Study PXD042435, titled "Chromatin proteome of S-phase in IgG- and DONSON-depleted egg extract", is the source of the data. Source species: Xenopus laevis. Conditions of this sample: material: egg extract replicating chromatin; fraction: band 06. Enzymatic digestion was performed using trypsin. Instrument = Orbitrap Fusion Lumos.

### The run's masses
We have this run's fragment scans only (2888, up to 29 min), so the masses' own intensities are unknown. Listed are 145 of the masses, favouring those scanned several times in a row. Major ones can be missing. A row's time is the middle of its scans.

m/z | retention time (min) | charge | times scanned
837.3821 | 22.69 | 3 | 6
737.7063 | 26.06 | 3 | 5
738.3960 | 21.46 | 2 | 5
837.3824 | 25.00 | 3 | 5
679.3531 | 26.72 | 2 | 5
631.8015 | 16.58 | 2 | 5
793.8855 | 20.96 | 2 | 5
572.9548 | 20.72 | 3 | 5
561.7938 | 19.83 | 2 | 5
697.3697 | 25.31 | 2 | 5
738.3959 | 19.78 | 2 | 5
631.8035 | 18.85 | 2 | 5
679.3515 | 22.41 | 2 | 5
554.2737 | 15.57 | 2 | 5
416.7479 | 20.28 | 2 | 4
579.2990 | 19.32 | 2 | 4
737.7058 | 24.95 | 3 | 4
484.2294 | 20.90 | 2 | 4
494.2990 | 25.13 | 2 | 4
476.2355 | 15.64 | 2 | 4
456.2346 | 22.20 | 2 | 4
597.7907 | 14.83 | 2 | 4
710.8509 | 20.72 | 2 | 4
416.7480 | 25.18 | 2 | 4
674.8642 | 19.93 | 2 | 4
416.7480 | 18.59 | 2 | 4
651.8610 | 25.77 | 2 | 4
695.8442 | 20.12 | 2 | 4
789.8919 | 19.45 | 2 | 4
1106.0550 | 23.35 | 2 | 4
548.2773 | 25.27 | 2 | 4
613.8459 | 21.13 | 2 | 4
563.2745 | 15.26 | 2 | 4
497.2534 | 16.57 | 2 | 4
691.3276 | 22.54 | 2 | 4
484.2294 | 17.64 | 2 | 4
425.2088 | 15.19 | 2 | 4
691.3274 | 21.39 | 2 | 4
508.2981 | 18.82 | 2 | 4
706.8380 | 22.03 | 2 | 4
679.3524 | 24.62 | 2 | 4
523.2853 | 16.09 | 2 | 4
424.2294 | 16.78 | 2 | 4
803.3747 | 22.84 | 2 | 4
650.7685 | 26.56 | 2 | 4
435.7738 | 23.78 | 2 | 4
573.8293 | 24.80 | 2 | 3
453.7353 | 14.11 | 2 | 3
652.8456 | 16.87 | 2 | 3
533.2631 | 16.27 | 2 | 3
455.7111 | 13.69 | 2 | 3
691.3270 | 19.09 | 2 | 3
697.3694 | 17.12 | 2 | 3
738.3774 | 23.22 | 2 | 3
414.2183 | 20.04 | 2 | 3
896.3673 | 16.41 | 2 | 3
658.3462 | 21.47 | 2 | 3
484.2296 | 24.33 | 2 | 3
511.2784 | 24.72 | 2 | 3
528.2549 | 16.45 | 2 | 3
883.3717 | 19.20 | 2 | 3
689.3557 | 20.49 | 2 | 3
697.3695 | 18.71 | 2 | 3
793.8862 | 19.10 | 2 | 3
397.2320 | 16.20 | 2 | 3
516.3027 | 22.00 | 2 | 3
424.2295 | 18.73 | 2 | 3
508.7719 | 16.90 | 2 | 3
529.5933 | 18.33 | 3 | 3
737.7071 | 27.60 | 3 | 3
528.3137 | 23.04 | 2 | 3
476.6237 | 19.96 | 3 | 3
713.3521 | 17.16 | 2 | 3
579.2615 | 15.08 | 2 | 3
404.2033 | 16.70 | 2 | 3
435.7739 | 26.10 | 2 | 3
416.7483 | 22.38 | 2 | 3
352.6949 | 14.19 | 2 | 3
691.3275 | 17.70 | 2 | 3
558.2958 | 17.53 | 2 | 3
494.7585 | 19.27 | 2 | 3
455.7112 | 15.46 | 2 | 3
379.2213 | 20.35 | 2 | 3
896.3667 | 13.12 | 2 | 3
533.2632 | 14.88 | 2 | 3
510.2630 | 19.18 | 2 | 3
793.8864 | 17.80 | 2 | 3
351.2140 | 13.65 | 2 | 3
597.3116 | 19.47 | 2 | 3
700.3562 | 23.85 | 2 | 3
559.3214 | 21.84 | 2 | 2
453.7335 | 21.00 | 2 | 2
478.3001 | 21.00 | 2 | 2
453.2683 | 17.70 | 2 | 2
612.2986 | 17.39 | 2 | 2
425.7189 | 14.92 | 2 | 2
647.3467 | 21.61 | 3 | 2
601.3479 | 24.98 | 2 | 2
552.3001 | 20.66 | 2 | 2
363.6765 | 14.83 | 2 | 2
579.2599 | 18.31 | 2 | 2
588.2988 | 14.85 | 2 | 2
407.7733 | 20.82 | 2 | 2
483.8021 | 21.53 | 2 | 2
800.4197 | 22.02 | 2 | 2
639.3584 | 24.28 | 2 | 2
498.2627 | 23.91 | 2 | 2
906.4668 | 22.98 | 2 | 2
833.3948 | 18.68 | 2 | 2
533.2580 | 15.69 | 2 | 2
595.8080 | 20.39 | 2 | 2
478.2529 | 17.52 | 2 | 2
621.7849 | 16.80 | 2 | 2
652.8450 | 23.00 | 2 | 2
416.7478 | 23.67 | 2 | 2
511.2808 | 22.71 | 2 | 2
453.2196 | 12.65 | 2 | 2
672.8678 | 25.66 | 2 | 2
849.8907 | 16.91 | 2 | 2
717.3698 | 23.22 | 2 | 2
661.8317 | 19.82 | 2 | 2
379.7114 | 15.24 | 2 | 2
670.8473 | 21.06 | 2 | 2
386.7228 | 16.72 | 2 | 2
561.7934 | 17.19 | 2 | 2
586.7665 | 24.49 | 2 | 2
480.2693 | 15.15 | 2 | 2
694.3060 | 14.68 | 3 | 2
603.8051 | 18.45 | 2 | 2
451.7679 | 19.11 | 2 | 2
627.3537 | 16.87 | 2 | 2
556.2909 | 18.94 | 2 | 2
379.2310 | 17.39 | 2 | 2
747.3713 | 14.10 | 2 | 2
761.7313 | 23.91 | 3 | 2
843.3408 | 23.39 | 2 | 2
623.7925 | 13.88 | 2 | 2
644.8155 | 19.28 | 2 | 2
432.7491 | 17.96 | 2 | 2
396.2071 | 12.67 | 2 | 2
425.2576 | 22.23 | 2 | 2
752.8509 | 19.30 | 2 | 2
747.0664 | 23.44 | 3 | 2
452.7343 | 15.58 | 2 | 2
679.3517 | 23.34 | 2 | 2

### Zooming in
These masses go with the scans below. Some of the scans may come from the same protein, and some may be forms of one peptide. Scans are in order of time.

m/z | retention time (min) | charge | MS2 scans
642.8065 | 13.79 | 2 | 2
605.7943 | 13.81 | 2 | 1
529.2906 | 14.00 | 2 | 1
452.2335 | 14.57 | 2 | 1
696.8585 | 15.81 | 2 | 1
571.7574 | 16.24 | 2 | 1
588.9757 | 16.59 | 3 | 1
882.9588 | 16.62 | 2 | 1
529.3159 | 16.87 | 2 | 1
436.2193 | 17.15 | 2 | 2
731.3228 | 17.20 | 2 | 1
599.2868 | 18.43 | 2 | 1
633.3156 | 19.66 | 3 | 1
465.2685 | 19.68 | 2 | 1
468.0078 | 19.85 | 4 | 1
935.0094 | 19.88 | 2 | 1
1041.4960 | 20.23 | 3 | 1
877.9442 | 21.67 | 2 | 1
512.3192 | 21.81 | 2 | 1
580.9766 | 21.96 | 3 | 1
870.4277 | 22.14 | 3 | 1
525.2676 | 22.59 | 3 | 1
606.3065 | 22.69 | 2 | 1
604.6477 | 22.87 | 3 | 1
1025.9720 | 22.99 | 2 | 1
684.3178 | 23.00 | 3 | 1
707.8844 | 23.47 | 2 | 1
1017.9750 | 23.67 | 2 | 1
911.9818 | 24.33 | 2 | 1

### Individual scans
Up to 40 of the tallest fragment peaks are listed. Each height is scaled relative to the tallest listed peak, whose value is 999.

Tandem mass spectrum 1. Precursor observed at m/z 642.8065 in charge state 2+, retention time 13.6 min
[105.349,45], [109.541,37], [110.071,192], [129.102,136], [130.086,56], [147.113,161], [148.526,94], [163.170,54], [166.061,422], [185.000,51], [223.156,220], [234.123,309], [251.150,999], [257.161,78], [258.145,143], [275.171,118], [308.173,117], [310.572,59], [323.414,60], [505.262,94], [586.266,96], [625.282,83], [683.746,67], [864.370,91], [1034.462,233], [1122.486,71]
Interpreted peaks:
147.113 y1+
275.171 y2+
505.262 y4+
864.370 y7+
1034.462 y9+
586.266 y10++
251.150 b2+
308.173 b3+
129.102 y1-H2O+
130.086 y1-NH3+
257.161 y2-H2O+
258.145 y2-NH3+
223.156 a2+
110.071 imm(H)
Assignment: LHGIDEDTEQK [99%]

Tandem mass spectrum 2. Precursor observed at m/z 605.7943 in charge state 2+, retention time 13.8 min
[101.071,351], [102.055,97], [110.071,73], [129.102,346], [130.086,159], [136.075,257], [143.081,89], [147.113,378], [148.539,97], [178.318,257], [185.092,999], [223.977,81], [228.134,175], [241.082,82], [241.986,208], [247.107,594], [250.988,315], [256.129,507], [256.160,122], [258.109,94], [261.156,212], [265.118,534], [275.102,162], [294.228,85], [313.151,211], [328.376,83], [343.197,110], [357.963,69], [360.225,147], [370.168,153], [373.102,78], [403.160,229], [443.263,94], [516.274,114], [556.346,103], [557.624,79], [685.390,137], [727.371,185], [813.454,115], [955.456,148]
Interpreted peaks:
147.113 y1+
261.156 y3+
516.274 y6+
727.371 y9+
955.456 y13+
185.092 b2+
256.129 b3+
313.151 b4+
370.168 b5+
129.102 y1-H2O+
130.086 y1-NH3+
228.134 a3+
Assignment: (ac)-AAAGGGGPGGPGTGGK [99%]

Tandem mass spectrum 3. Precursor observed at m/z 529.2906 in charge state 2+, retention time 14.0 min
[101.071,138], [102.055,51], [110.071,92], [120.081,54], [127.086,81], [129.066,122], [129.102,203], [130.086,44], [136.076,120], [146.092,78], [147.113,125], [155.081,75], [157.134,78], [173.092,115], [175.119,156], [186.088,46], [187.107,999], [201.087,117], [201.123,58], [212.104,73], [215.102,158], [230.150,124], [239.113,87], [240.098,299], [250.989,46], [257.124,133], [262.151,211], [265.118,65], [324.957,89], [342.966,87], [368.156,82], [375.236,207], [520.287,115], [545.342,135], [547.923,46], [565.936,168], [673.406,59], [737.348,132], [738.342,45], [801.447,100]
Interpreted peaks:
175.119 y1+
262.151 y2+
375.236 y3+
545.342 y5+
673.406 y6+
801.447 y7+
257.124 b2+
239.113 b2-H2O+
240.098 b2-NH3+
368.156 b3-NH3+
101.071 a1+
520.287 parent-H2O++
Assignment: QQQQGIISR [99%]

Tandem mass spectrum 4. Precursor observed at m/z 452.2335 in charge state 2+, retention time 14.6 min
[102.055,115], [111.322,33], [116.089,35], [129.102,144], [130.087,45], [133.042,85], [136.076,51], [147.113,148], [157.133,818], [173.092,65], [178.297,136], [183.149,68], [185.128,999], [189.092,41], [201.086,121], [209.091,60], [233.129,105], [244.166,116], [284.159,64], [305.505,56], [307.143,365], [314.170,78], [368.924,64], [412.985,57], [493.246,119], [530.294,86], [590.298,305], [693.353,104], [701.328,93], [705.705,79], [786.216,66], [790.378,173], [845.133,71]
Interpreted peaks:
147.113 y1+
307.143 y2+
493.246 y4+
590.298 y5+
790.378 y7+
185.128 b2+
314.170 b3+
129.102 y1-H2O+
130.087 y1-NH3+
701.328 y6-H2O+
157.133 a2+
173.092 AE-CO internal
201.086 AE internal
284.159 PSV internal
102.055 imm(E)
133.042 imm(C(cam))
Assignment: IAEPSVC(cam)K [99%]

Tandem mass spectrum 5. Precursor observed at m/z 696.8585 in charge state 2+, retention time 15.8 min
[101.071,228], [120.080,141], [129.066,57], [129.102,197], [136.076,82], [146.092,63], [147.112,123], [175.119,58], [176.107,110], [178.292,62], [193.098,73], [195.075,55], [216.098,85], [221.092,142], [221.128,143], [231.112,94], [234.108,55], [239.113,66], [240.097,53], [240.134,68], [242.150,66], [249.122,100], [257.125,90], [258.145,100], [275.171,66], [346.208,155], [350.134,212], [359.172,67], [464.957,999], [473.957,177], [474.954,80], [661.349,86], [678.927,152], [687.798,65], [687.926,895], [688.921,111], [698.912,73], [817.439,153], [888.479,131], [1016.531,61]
Interpreted peaks:
147.112 y1+
275.171 y2+
346.208 y3+
661.349 y6+
817.439 y8+
888.479 y9+
1016.531 y10+
249.122 b2+
129.102 y1-H2O+
258.145 y2-NH3+
231.112 b2-H2O+
359.172 b3-H2O+
221.128 a2+
257.125 QAG internal
101.071 imm(Q)
120.080 imm(F)
Assignment: FTQQAGVESVAQK [99%]

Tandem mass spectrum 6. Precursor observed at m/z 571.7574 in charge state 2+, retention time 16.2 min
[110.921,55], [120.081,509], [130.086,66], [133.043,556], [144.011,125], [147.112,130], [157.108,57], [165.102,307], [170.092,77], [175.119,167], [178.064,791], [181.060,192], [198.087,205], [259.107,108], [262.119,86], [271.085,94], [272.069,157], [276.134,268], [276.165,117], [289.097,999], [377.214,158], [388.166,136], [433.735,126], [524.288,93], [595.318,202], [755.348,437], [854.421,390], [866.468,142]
Interpreted peaks:
175.119 y1+
276.165 y2+
377.214 y3+
524.288 y4+
595.318 y5+
755.348 y6+
854.421 y7+
289.097 b2+
388.166 b3+
157.108 y1-H2O+
271.085 b2-H2O+
272.069 b2-NH3+
133.043 a1+
120.081 imm(F)
Assignment: C(cam)QVC(cam)AFTTR [99%]

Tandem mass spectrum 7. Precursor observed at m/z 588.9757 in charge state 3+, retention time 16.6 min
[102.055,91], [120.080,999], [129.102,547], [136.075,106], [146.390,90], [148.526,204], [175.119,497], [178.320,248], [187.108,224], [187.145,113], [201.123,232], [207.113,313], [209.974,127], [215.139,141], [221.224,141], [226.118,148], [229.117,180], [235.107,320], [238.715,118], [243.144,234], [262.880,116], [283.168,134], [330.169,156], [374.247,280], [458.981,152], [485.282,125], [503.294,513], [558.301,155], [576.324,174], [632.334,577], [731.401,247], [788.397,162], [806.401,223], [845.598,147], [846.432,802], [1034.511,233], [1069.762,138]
Interpreted peaks:
175.119 y1+
374.247 y3+
503.294 y4+
632.334 y5+
731.401 y6+
846.432 y7+
235.107 b2+
806.401 b7+
1034.511 b9+
485.282 y4-H2O+
243.144 y4-H2O++
558.301 b5-H2O+
788.397 b7-H2O+
207.113 a2+
187.145 TI-CO internal
201.123 VE-CO internal
215.139 TI internal
229.117 VE internal
102.055 imm(E)
120.080 imm(F)
Assignment: FSNKVETIDVEEAKR [99%]

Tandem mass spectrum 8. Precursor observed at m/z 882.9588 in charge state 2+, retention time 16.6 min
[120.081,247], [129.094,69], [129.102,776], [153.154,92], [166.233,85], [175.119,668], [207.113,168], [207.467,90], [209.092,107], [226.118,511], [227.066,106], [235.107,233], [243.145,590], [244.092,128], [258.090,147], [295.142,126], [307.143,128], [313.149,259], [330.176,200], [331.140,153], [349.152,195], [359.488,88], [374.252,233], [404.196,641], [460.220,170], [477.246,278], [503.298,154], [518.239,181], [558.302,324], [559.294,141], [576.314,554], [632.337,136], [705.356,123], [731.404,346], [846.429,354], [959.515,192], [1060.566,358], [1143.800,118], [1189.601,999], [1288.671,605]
Same neutral mass as scan 7, at another charge and at about the same time. The peaks in common include scan 7's b2+, y1+, y3+, y4+, y5+, y6+ and y7+.
Interpreted peaks:
175.119 y1+
374.252 y3+
503.298 y4+
632.337 y5+
731.404 y6+
846.429 y7+
959.515 y8+
1060.566 y9+
1189.601 y10+
1288.671 y11+
235.107 b2+
349.152 b3+
477.246 b4+
576.314 b5+
705.356 b6+
331.140 b3-H2O+
460.220 b4-NH3+
558.302 b5-H2O+
207.113 a2+
243.145 NK internal
330.176 SNK internal
120.081 imm(F)
Assignment: FSNKVETIDVEEAKR [99%]

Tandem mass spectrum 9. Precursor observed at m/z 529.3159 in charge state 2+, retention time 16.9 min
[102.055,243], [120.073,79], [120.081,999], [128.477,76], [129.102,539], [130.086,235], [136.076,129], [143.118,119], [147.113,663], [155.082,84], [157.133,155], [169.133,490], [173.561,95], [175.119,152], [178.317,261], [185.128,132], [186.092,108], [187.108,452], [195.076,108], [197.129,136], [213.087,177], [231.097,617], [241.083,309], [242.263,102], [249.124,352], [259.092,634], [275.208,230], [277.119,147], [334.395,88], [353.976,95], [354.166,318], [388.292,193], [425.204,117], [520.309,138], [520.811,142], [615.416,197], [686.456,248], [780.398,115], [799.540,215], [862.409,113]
Interpreted peaks:
147.113 y1+
275.208 y2+
388.292 y3+
615.416 y5+
686.456 y6+
799.540 y7+
259.092 b2+
129.102 y1-H2O+
130.086 y1-NH3+
241.083 b2-H2O+
354.166 b3-H2O+
425.204 b4-H2O+
102.055 a1+
231.097 a2+
520.309 parent-H2O++
157.133 LA-CO internal
185.128 LA internal
520.811 parent-H2O++ iso1
Assignment: EELAQVLKK [99%]

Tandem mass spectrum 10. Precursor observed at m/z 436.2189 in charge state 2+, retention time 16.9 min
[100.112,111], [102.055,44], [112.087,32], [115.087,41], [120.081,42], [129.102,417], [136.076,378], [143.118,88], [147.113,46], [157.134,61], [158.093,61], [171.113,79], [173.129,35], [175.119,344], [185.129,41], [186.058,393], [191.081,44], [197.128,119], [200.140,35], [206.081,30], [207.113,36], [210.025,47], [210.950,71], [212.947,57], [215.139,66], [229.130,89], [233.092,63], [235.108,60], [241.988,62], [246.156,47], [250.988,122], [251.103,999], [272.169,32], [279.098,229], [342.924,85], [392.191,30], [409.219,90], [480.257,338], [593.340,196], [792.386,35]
Interpreted peaks:
175.119 y1+
246.156 y2+
409.219 y3+
480.257 y4+
593.340 y5+
279.098 b2+
158.093 y1-NH3+
229.130 y2-NH3+
392.191 y3-NH3+
251.103 a2+
157.134 IA-CO internal
185.129 IA internal
207.113 AY-CO internal
235.108 AY internal
112.087 imm(R-NH3)
136.076 imm(Y)
Assignment: DYIAYAR [98%]

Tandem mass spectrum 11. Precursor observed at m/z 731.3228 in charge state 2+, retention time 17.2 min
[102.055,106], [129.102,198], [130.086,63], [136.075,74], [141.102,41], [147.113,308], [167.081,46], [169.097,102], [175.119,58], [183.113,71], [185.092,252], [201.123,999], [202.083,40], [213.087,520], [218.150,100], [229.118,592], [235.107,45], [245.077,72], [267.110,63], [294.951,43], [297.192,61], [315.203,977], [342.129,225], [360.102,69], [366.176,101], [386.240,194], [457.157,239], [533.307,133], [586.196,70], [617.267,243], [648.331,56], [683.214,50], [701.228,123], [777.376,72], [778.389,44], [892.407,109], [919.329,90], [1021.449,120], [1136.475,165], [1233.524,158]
Interpreted peaks:
147.113 y1+
218.150 y2+
315.203 y3+
386.240 y4+
533.307 y5+
648.331 y6+
777.376 y7+
892.407 y8+
1021.449 y9+
1136.475 y10+
1233.524 y11+
617.267 y11++
229.118 b2+
129.102 y1-H2O+
130.086 y1-NH3+
297.192 y3-H2O+
201.123 a2+
141.102 AP-CO internal
169.097 AP internal
185.092 PD-CO internal
213.087 PD internal
245.077 DE internal
342.129 EPD internal
360.102 DED internal
457.157 PDED internal
586.196 PDEDE internal
701.228 PDEDED internal
102.055 imm(E)
Assignment: VEPDEDEDFAPAK [99%]

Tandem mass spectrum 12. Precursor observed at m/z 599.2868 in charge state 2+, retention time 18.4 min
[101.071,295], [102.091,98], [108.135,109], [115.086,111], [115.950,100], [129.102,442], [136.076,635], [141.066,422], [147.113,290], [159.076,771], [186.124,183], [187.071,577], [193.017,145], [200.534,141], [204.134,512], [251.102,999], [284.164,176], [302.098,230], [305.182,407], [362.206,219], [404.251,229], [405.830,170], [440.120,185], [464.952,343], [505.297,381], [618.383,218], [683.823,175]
Interpreted peaks:
147.113 y1+
204.134 y2+
305.182 y3+
404.251 y4+
505.297 y5+
618.383 y6+
187.071 b2+
302.098 b3+
129.102 y1-H2O+
186.124 y2-H2O+
159.076 a2+
136.076 imm(Y)
Assignment: ADDDYLTVTGK [99%]

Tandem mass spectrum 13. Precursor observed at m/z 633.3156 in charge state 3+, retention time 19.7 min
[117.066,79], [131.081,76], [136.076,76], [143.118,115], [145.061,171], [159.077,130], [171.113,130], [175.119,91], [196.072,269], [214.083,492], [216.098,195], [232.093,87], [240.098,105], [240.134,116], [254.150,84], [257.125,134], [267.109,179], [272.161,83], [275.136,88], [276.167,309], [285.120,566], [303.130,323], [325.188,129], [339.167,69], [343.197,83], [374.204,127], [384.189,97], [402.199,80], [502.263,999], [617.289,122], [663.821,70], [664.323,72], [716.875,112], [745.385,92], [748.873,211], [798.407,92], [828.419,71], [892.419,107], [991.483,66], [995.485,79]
Interpreted peaks:
175.119 y1+
276.167 y2+
502.263 y4+
617.289 y5+
745.385 y6+
892.419 y7+
991.483 y8+
663.821 y11++
748.873 y13++
798.407 y14++
145.061 b2+
232.093 b3+
303.130 b4+
402.199 b5+
828.419 y7-CH4SO+
716.875 y13-CH4SO++
214.083 b3-H2O+
285.120 b4-H2O+
384.189 b5-H2O+
117.066 a2+
275.136 a4+
374.204 a5+
131.081 SA-CO internal
143.118 AV-CO internal
159.077 SA internal
171.113 AV internal
254.150 GLT-H2O internal
272.161 GLT internal
343.197 GLTA internal
136.076 imm(Y)
664.323 y11++ iso1
Assignment: GSSAVGLTAYVM(ox)KDPETR [99%]

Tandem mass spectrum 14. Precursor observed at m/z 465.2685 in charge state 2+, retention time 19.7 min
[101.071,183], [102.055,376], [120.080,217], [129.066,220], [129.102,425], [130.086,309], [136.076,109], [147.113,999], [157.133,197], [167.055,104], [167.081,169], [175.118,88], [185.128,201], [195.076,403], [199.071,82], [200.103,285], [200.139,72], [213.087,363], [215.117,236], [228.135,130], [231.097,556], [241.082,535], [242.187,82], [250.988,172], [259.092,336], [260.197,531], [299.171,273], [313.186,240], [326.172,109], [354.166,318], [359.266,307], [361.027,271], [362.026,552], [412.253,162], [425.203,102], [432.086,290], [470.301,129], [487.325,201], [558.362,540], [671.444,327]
Relative to scan 9, this peptide measures about 128.09 Da lighter. Recurring here: scan 9's b2+ and y1+. Moved by the same mass: scan 9's y3+ to 260.197 (y2+ here), y5+ to 487.325 (y4+ here), y6+ to 558.362 (y5+ here), y7+ to 671.444 (y6+ here).
Interpreted peaks:
147.113 y1+
260.197 y2+
359.266 y3+
487.325 y4+
558.362 y5+
671.444 y6+
259.092 b2+
129.102 y1-H2O+
130.086 y1-NH3+
242.187 y2-H2O+
470.301 y4-NH3+
241.082 b2-H2O+
354.166 b3-H2O+
425.203 b4-H2O+
102.055 a1+
231.097 a2+
157.133 LA-CO internal
185.128 LA internal
200.103 AQ internal
200.139 QV-CO internal
228.135 QV internal
299.171 AQV internal
313.186 LAQ internal
412.253 LAQV internal
101.071 imm(Q)
Assignment: EELAQVLK [99%]

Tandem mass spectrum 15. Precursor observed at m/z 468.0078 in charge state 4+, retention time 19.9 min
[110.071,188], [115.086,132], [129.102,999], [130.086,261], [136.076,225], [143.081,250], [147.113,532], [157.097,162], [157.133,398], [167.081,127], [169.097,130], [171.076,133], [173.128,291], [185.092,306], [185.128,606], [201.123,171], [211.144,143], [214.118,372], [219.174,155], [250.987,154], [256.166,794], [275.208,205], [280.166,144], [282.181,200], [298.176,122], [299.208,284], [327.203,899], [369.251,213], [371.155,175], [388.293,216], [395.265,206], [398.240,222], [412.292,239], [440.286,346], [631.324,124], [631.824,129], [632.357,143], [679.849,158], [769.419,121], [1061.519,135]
Interpreted peaks:
147.113 y1+
275.208 y2+
388.293 y3+
632.357 y5+
769.419 y6+
1061.519 y8+
631.324 y10++
679.849 y11++
185.128 b2+
256.166 b3+
327.203 b4+
440.286 b5+
129.102 y1-H2O+
130.086 y1-NH3+
157.133 a2+
299.208 a4+
412.292 a5+
115.086 AA-CO internal
143.081 AA internal
157.097 PS-CO internal
167.081 PS-H2O internal
169.097 AP internal
173.128 SI-CO internal
185.092 PS internal
201.123 SI internal
214.118 AAA internal
280.166 PSI-H2O internal
282.181 LAP internal
298.176 PSI internal
110.071 imm(H)
136.076 imm(Y)
631.824 y10++ iso1
Assignment: LAAALAPSIYEHEDIKK [99%]

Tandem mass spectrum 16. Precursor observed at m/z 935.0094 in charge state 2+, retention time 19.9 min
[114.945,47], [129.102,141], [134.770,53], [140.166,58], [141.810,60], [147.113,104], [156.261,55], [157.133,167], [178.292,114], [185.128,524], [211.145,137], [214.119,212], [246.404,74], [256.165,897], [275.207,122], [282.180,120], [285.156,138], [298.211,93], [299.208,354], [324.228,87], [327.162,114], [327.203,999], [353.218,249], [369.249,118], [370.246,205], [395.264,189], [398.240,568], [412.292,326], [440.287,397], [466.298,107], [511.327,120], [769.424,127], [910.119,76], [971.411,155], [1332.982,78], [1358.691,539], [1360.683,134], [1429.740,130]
Same neutral mass as scan 15, in a different charge state and at about the same time. The peaks in common include scan 15's b2+, b3+, b4+, b5+, y1+, y2+ and y6+.
Interpreted peaks:
147.113 y1+
275.207 y2+
769.424 y6+
1358.691 y11+
1429.740 y12+
185.128 b2+
256.165 b3+
327.203 b4+
440.287 b5+
511.327 b6+
129.102 y1-H2O+
157.133 a2+
299.208 a4+
412.292 a5+
214.119 AAA internal
282.180 LAP internal
353.218 ALAP internal
Assignment: LAAALAPSIYEHEDIKK [99%]

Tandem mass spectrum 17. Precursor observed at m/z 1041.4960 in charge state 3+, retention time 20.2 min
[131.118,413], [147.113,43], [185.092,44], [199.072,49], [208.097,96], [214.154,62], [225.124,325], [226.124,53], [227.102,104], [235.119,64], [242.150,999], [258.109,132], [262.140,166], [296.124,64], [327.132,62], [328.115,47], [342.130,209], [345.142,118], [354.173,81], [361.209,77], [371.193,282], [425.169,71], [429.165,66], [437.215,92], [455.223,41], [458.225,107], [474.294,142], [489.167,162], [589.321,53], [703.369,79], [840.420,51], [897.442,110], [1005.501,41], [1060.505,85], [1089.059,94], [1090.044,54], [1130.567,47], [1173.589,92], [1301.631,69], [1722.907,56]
Interpreted peaks:
147.113 y1+
262.140 y2+
361.209 y3+
474.294 y4+
589.321 y5+
703.369 y6+
840.420 y7+
897.442 y8+
1060.505 y9+
1173.589 y10+
1722.907 y15+
1089.059 y20++
242.150 b2+
371.193 b3+
458.225 b4+
225.124 b2-NH3+
354.173 b3-NH3+
214.154 a2+
185.092 SP internal
227.102 PE internal
235.119 PH internal
258.109 QE internal
327.132 QES-H2O internal
342.130 PED internal
345.142 QES internal
429.165 SPED internal
437.215 TPHT internal
455.223 PAGQT internal
489.167 PEDM(ox) internal
Assignment: LQESPEDM(ox)PAGQTPHTTILYGHNDLVDK [99%]

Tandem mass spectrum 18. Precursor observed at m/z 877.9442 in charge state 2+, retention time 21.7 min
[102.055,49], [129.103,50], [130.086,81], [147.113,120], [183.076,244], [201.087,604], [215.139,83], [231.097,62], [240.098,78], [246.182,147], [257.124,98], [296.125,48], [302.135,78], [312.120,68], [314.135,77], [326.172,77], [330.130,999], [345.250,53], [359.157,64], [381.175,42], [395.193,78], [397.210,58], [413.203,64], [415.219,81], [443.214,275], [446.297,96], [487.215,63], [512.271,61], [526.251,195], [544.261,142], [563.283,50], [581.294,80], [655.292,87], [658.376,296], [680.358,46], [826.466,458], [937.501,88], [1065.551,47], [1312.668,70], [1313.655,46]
Interpreted peaks:
147.113 y1+
246.182 y2+
345.250 y3+
446.297 y4+
658.376 y6+
826.466 y8+
1312.668 y12+
201.087 b2+
330.130 b3+
443.214 b4+
544.261 b5+
129.103 y1-H2O+
130.086 y1-NH3+
937.501 y9-NH3+
1065.551 y10-NH3+
183.076 b2-H2O+
312.120 b3-H2O+
526.251 b5-H2O+
655.292 b6-H2O+
102.055 a1+
302.135 a3+
415.219 a4+
215.139 IT internal
231.097 TE internal
257.124 QQ internal
296.125 PDT-H2O internal
314.135 PDT internal
359.157 TEQ internal
381.175 PAPD internal
413.203 PDTV internal
487.215 TEQQ internal
512.271 PDTVV internal
581.294 PAPDTV internal
Assignment: (ac)-SAEITEQQPAPDTVVK [99%]

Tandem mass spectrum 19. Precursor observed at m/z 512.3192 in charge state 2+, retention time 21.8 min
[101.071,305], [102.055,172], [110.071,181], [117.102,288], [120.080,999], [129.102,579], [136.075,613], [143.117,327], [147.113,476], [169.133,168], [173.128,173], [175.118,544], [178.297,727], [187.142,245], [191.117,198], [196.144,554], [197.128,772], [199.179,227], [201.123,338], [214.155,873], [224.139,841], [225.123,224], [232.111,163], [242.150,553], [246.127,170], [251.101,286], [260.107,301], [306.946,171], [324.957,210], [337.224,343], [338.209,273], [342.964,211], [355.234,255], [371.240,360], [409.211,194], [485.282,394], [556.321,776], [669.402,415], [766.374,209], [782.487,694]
Interpreted peaks:
175.118 y1+
371.240 y3+
485.282 y4+
556.321 y5+
669.402 y6+
782.487 y7+
242.150 b2+
355.234 b3+
224.139 b2-H2O+
225.123 b2-NH3+
337.224 b3-H2O+
338.209 b3-NH3+
101.071 a1+
214.155 a2+
169.133 PV-CO internal
197.128 PV internal
Assignment: QLLLANPVR [99%]

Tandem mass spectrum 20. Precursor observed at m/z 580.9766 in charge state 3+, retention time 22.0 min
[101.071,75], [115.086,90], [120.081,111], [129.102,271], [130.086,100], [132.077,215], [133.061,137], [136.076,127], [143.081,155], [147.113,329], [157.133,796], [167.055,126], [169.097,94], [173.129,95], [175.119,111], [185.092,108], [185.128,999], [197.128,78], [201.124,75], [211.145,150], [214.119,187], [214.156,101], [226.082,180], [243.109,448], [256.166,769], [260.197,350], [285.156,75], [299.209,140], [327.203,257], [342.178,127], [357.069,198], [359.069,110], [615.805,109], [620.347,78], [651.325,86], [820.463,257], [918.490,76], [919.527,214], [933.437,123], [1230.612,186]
Compared with scan 15, this peptide measures about 128.09 Da lighter. The peaks in common include scan 15's b2+, b3+, b4+ and y1+. Shifted by that mass, divided by the ion's charge: that scan's y3+ to 260.197 (y2+ here), y8+ to 933.437 (y7+ here), y11++ to 615.805 (y10++ here).
Interpreted peaks:
147.113 y1+
260.197 y2+
933.437 y7+
1230.612 y10+
615.805 y10++
651.325 y11++
185.128 b2+
256.166 b3+
327.203 b4+
129.102 y1-H2O+
130.086 y1-NH3+
157.133 a2+
299.209 a4+
115.086 AA-CO internal
143.081 AA internal
169.097 AP internal
173.129 SI-CO internal
185.092 PS internal
201.124 SI internal
214.119 AAA internal
136.076 imm(Y)
Assignment: LAAALAPSIYEHEDIK [99%]

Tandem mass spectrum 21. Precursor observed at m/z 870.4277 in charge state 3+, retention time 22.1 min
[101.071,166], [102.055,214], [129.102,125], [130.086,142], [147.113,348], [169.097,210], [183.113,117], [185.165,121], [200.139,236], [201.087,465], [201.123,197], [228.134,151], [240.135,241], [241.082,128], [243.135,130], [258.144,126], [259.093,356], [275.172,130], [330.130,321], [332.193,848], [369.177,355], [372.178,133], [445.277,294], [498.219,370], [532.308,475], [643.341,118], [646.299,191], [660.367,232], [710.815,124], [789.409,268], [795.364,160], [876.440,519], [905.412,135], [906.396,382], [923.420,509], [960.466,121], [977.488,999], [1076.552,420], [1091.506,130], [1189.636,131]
Interpreted peaks:
147.113 y1+
275.172 y2+
332.193 y3+
445.277 y4+
532.308 y5+
660.367 y6+
789.409 y7+
876.440 y8+
977.488 y9+
1076.552 y10+
1189.636 y11+
228.134 b2+
795.364 b7+
923.420 b8+
1091.506 b10+
646.299 b12++
710.815 b13++
129.102 y1-H2O+
130.086 y1-NH3+
258.144 y2-NH3+
643.341 y6-NH3+
960.466 y9-NH3+
905.412 b8-H2O+
906.396 b8-NH3+
101.071 a1+
200.139 a2+
169.097 PA internal
183.113 VT-H2O internal
201.087 AE internal
201.123 VT internal
240.135 PAA internal
241.082 EE-H2O internal
243.135 EL internal
259.093 EE internal
330.130 AEE internal
369.177 PAAE internal
372.178 EEL internal
498.219 PAAEE internal
102.055 imm(E)
Assignment: QVDLHSDQPAAEELVTSEQSLGQK [99%]

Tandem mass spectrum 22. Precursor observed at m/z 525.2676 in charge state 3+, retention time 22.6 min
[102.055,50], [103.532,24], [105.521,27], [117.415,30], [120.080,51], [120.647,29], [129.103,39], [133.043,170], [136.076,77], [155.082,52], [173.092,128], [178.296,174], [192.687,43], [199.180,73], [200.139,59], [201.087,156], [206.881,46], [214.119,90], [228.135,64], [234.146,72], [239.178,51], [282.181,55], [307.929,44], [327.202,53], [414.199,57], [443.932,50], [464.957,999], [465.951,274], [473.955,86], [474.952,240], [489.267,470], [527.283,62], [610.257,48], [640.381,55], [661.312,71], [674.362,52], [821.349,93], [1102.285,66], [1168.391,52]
Interpreted peaks:
234.146 y2+
489.267 y5+
661.312 y7+
821.349 y8+
201.087 b2+
414.199 b4+
527.283 b5+
129.103 y1-H2O+
173.092 a2+
327.202 VNI internal
102.055 imm(E)
133.043 imm(C(cam))
Assignment: AEVNILLC(cam)GDPGTSK [99%]

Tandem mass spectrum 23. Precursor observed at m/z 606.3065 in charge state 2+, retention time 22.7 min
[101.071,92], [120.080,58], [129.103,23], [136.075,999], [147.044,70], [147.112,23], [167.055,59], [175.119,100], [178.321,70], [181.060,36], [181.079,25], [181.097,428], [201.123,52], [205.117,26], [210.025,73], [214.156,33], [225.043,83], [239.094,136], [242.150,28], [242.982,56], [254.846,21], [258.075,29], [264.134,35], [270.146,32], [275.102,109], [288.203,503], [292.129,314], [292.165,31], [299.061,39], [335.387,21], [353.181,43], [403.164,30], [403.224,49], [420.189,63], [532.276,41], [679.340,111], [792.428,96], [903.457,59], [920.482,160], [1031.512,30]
Interpreted peaks:
175.119 y1+
288.203 y2+
532.276 y4+
679.340 y5+
792.428 y6+
920.482 y7+
292.129 b2+
420.189 b3+
903.457 y7-NH3+
1031.512 y8-NH3+
275.102 b2-NH3+
403.164 b3-NH3+
264.134 a2+
214.156 QL-CO internal
242.150 QL internal
101.071 imm(Q)
120.080 imm(F)
136.075 imm(Y)
Assignment: YQQLFEDLR [50%]; YQQLFEDIR [50%]
The I/L forms fit the peaks equally well.

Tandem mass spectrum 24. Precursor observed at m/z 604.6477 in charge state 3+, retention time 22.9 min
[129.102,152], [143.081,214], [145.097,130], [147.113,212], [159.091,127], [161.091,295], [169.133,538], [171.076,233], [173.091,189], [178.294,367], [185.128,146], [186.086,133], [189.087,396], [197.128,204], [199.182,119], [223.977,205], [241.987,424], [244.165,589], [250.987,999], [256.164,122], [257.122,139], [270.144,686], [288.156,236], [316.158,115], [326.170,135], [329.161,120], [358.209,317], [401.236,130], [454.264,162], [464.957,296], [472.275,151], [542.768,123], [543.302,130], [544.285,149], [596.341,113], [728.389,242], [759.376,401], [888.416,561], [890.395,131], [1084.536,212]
Interpreted peaks:
147.113 y1+
244.165 y2+
358.209 y3+
544.285 y4+
759.376 y6+
888.416 y7+
1084.536 y9+
542.768 y9++
189.087 b2+
288.156 b3+
401.236 b4+
472.275 b5+
728.389 b8+
129.102 y1-H2O+
171.076 b2-H2O+
270.144 b3-H2O+
454.264 b5-H2O+
596.341 b7-H2O+
161.091 a2+
143.081 AA internal
169.133 PV-CO internal
185.128 LA internal
186.086 AN internal
197.128 PV internal
256.164 LAA internal
257.122 AAN internal
326.170 PVE internal
159.091 imm(W)
Assignment: TSVLAAANPVESQWNPK [99%]

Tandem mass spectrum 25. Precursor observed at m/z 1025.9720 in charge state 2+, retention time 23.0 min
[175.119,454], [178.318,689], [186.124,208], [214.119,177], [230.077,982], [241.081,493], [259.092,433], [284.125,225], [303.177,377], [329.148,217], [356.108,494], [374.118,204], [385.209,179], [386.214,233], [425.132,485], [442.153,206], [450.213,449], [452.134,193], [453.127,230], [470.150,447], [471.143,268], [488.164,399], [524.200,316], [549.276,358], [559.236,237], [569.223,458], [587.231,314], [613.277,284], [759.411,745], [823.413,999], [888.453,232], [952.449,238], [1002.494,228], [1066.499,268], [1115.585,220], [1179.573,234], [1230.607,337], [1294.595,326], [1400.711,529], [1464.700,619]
Interpreted peaks:
175.119 y1+
303.177 y2+
450.213 y3+
613.277 y4+
823.413 y6+
952.449 y7+
1066.499 y8+
1179.573 y9+
1294.595 y10+
1464.700 y12+
259.092 b2+
374.118 b3+
488.164 b4+
587.231 b5+
386.214 y3-CH4SO+
549.276 y4-CH4SO+
759.411 y6-CH4SO+
888.453 y7-CH4SO+
1002.494 y8-CH4SO+
1115.585 y9-CH4SO+
1230.607 y10-CH4SO+
1400.711 y12-CH4SO+
241.081 b2-H2O+
356.108 b3-H2O+
470.150 b4-H2O+
569.223 b5-H2O+
559.236 a5+
186.124 NV-CO internal
214.119 NV internal
230.077 DN internal
329.148 DNV internal
385.209 VGLD internal
Assignment: EEDNVGLDLNEPIYM(ox)QR [99%]

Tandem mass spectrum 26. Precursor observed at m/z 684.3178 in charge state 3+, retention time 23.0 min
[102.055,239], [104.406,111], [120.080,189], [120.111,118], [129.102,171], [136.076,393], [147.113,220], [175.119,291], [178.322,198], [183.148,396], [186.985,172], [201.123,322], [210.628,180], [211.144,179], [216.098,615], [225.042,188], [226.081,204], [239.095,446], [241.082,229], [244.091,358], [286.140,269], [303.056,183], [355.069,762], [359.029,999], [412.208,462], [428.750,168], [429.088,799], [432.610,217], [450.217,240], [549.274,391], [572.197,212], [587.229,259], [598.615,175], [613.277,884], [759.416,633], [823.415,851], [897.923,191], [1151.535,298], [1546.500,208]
The same neutral mass as scan 25, at another charge and at about the same time. Shared peaks include that scan's b5+, y1+, y3+, y4+ and y6+.
Interpreted peaks:
175.119 y1+
450.217 y3+
613.277 y4+
823.415 y6+
412.208 y6++
587.229 b5+
549.274 y4-CH4SO+
759.416 y6-CH4SO+
241.082 b2-H2O+
102.055 a1+
286.140 GLD internal
136.076 imm(Y)
Assignment: EEDNVGLDLNEPIYM(ox)QR [90%]

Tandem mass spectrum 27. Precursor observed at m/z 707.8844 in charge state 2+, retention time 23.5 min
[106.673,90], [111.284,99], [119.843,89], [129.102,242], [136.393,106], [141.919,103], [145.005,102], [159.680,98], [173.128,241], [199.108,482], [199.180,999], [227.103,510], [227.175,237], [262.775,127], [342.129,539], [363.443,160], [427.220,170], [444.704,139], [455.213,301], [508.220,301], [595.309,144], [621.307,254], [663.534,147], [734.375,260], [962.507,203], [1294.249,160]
Interpreted peaks:
508.220 y4+
621.307 y5+
734.375 y6+
962.507 y8+
227.175 b2+
129.102 y1-H2O+
199.180 a2+
342.129 PED internal
455.213 LPED internal
Assignment: ILPEDIIINC(cam)SK [90%]

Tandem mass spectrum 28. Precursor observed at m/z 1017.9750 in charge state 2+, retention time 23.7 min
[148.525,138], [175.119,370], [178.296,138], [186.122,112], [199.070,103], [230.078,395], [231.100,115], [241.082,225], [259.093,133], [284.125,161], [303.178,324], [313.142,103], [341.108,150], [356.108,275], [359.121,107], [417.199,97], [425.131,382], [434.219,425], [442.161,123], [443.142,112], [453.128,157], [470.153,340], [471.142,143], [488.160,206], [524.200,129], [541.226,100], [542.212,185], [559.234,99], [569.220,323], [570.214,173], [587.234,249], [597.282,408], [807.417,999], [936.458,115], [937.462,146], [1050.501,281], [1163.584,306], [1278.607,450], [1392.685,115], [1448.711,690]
Against scan 25, the neutral mass is about 15.99 Da lighter. Recurring here: scan 25's b2+, b4+, b5+, y1+ and y2+. Moved by the same mass: that scan's y3+ to 434.219, y4+ to 597.282, y6+ to 807.417, y7+ to 936.458, y8+ to 1050.501.
Interpreted peaks:
175.119 y1+
303.178 y2+
434.219 y3+
597.282 y4+
807.417 y6+
936.458 y7+
1050.501 y8+
1163.584 y9+
1278.607 y10+
1448.711 y12+
259.093 b2+
488.160 b4+
587.234 b5+
241.082 b2-H2O+
356.108 b3-H2O+
470.153 b4-H2O+
471.142 b4-NH3+
569.220 b5-H2O+
231.100 a2+
559.234 a5+
230.078 DN internal
341.108 EDN-H2O internal
359.121 EDN internal
Assignment: EEDNVGLDLNEPIYMQR [99%]

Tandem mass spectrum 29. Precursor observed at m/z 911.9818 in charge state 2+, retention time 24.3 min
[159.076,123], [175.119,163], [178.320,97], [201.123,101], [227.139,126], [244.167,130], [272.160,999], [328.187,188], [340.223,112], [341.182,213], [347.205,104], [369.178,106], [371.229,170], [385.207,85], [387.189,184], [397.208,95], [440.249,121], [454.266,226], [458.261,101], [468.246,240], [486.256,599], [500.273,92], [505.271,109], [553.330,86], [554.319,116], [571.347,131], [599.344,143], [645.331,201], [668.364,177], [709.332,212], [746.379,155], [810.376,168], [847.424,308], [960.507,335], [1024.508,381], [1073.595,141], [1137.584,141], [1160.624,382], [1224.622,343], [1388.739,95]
Interpreted peaks:
175.119 y1+
347.205 y3+
505.271 y5+
709.332 y7+
810.376 y8+
1024.508 y10+
1137.584 y11+
1224.622 y12+
159.076 b2+
272.160 b3+
371.229 b4+
486.256 b5+
599.344 b6+
645.331 y7-CH4SO+
746.379 y8-CH4SO+
847.424 y9-CH4SO+
960.507 y10-CH4SO+
1073.595 y11-CH4SO+
1160.624 y12-CH4SO+
1388.739 y14-CH4SO+
468.246 b5-H2O+
668.364 b7-H2O+
244.167 a3+
458.261 a5+
571.347 a6+
201.123 IS internal
328.187 IVD internal
385.207 GIVD internal
Assignment: TGIVDISILTTGM(ox)SATAR [98%]

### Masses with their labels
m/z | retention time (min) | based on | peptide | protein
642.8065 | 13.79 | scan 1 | LHGIDEDTEQK | mcm4-b (or a close relative)
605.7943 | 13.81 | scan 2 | (ac)-AAAGGGGPGGPGTGGK | nup153
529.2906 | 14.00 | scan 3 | QQQQGIISR | nup153
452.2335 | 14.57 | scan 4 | IAEPSVC(cam)K | mcm4-b (or a close relative)
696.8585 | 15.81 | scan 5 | FTQQAGVESVAQK | S1 RNA-binding domain-containing protein 1 (A0A8J1KNX6)
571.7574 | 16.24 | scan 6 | C(cam)QVC(cam)AFTTR | mcm4-b (or a close relative)
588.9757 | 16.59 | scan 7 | FSNKVETIDVEEAKR | mcm4-b
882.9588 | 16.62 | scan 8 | FSNKVETIDVEEAKR | mcm4-b
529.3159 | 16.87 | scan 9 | EELAQVLKK | mcm4-b (or a close relative)
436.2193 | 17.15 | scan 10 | DYIAYAR | mcm4-b (or a close relative)
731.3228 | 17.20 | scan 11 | VEPDEDEDFAPAK | top1.2.S
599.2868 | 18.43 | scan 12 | ADDDYLTVTGK | mcm4-b
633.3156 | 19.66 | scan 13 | GSSAVGLTAYVM(ox)KDPETR | mcm4-b (or a close relative)
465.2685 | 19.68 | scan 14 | EELAQVLK | mcm4-b (or a close relative)
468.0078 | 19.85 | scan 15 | LAAALAPSIYEHEDIKK | mcm4-b (or a close relative)
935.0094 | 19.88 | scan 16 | LAAALAPSIYEHEDIKK | mcm4-b (or a close relative)
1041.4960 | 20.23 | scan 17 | LQESPEDM(ox)PAGQTPHTTILYGHNDLVDK | mcm4-b
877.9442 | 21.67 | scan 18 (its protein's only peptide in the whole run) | (ac)-SAEITEQQPAPDTVVK | SWI/SNF-related matrix-associated actin-dependent regulator of chromatin subfamily A member 5 (A0AA97PYP6) (rests on one peptide)
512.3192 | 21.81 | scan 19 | QLLLANPVR | S1 RNA-binding domain-containing protein 1 (A0A8J1KNX6)
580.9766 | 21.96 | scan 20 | LAAALAPSIYEHEDIK | mcm4-b (or a close relative)
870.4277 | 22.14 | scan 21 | QVDLHSDQPAAEELVTSEQSLGQK | mcm4-b (or a close relative)
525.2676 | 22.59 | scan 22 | AEVNILLC(cam)GDPGTSK | mcm4-b (or a close relative)
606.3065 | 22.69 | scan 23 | YQQLFEDLR (I or L uncertain) | mcm4-b (or a close relative)
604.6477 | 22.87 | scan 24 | TSVLAAANPVESQWNPK | mcm4-b (or a close relative)
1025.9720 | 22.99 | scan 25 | EEDNVGLDLNEPIYM(ox)QR | mcm4-b
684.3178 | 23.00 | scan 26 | EEDNVGLDLNEPIYM(ox)QR | mcm4-b
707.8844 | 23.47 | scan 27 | ILPEDIIINC(cam)SK | top1.2.S
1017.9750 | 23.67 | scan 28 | EEDNVGLDLNEPIYMQR | mcm4-b
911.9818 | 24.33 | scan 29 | TGIVDISILTTGM(ox)SATAR | mcm4-b (or a close relative)

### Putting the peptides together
- Scans 1, 4, 6, 7, 8, 9, 10, 12, 13, 14, 15, 16, 17, 20, 21, 22, 23, 24, 25, 26, 28 and 29: 18 peptides of DNA replication licensing factor mcm4-B (mcm4-b, P30664). These scans cover residues 126-149, 180-196, 306-314, 322-329, 354-381, 429-439, 462-478, 502-516, 537-554, 611-627, 689-695, 749-763, 778-795, 799-807, 820-828 and 848-858 of its 863 residues. 14 of the peptides could also come from a close relative.
- Scans 2 and 3: 2 peptides of Nuclear pore complex protein Nup153 (nup153, Q640Z6). These scans cover residues 2-17 and 37-45 of its 1605 residues.
- Scans 5 and 19: 2 peptides of S1 RNA-binding domain-containing protein 1 (LOC108716424, A0A8J1KNX6). These scans cover residues 551-559 and 880-892 of its 1013 residues.
- Scans 11 and 27: 2 peptides of DNA topoisomerase I (top1.2.S, A0A1L8GF75). These scans cover residues 107-119 and 382-393 of its 770 residues.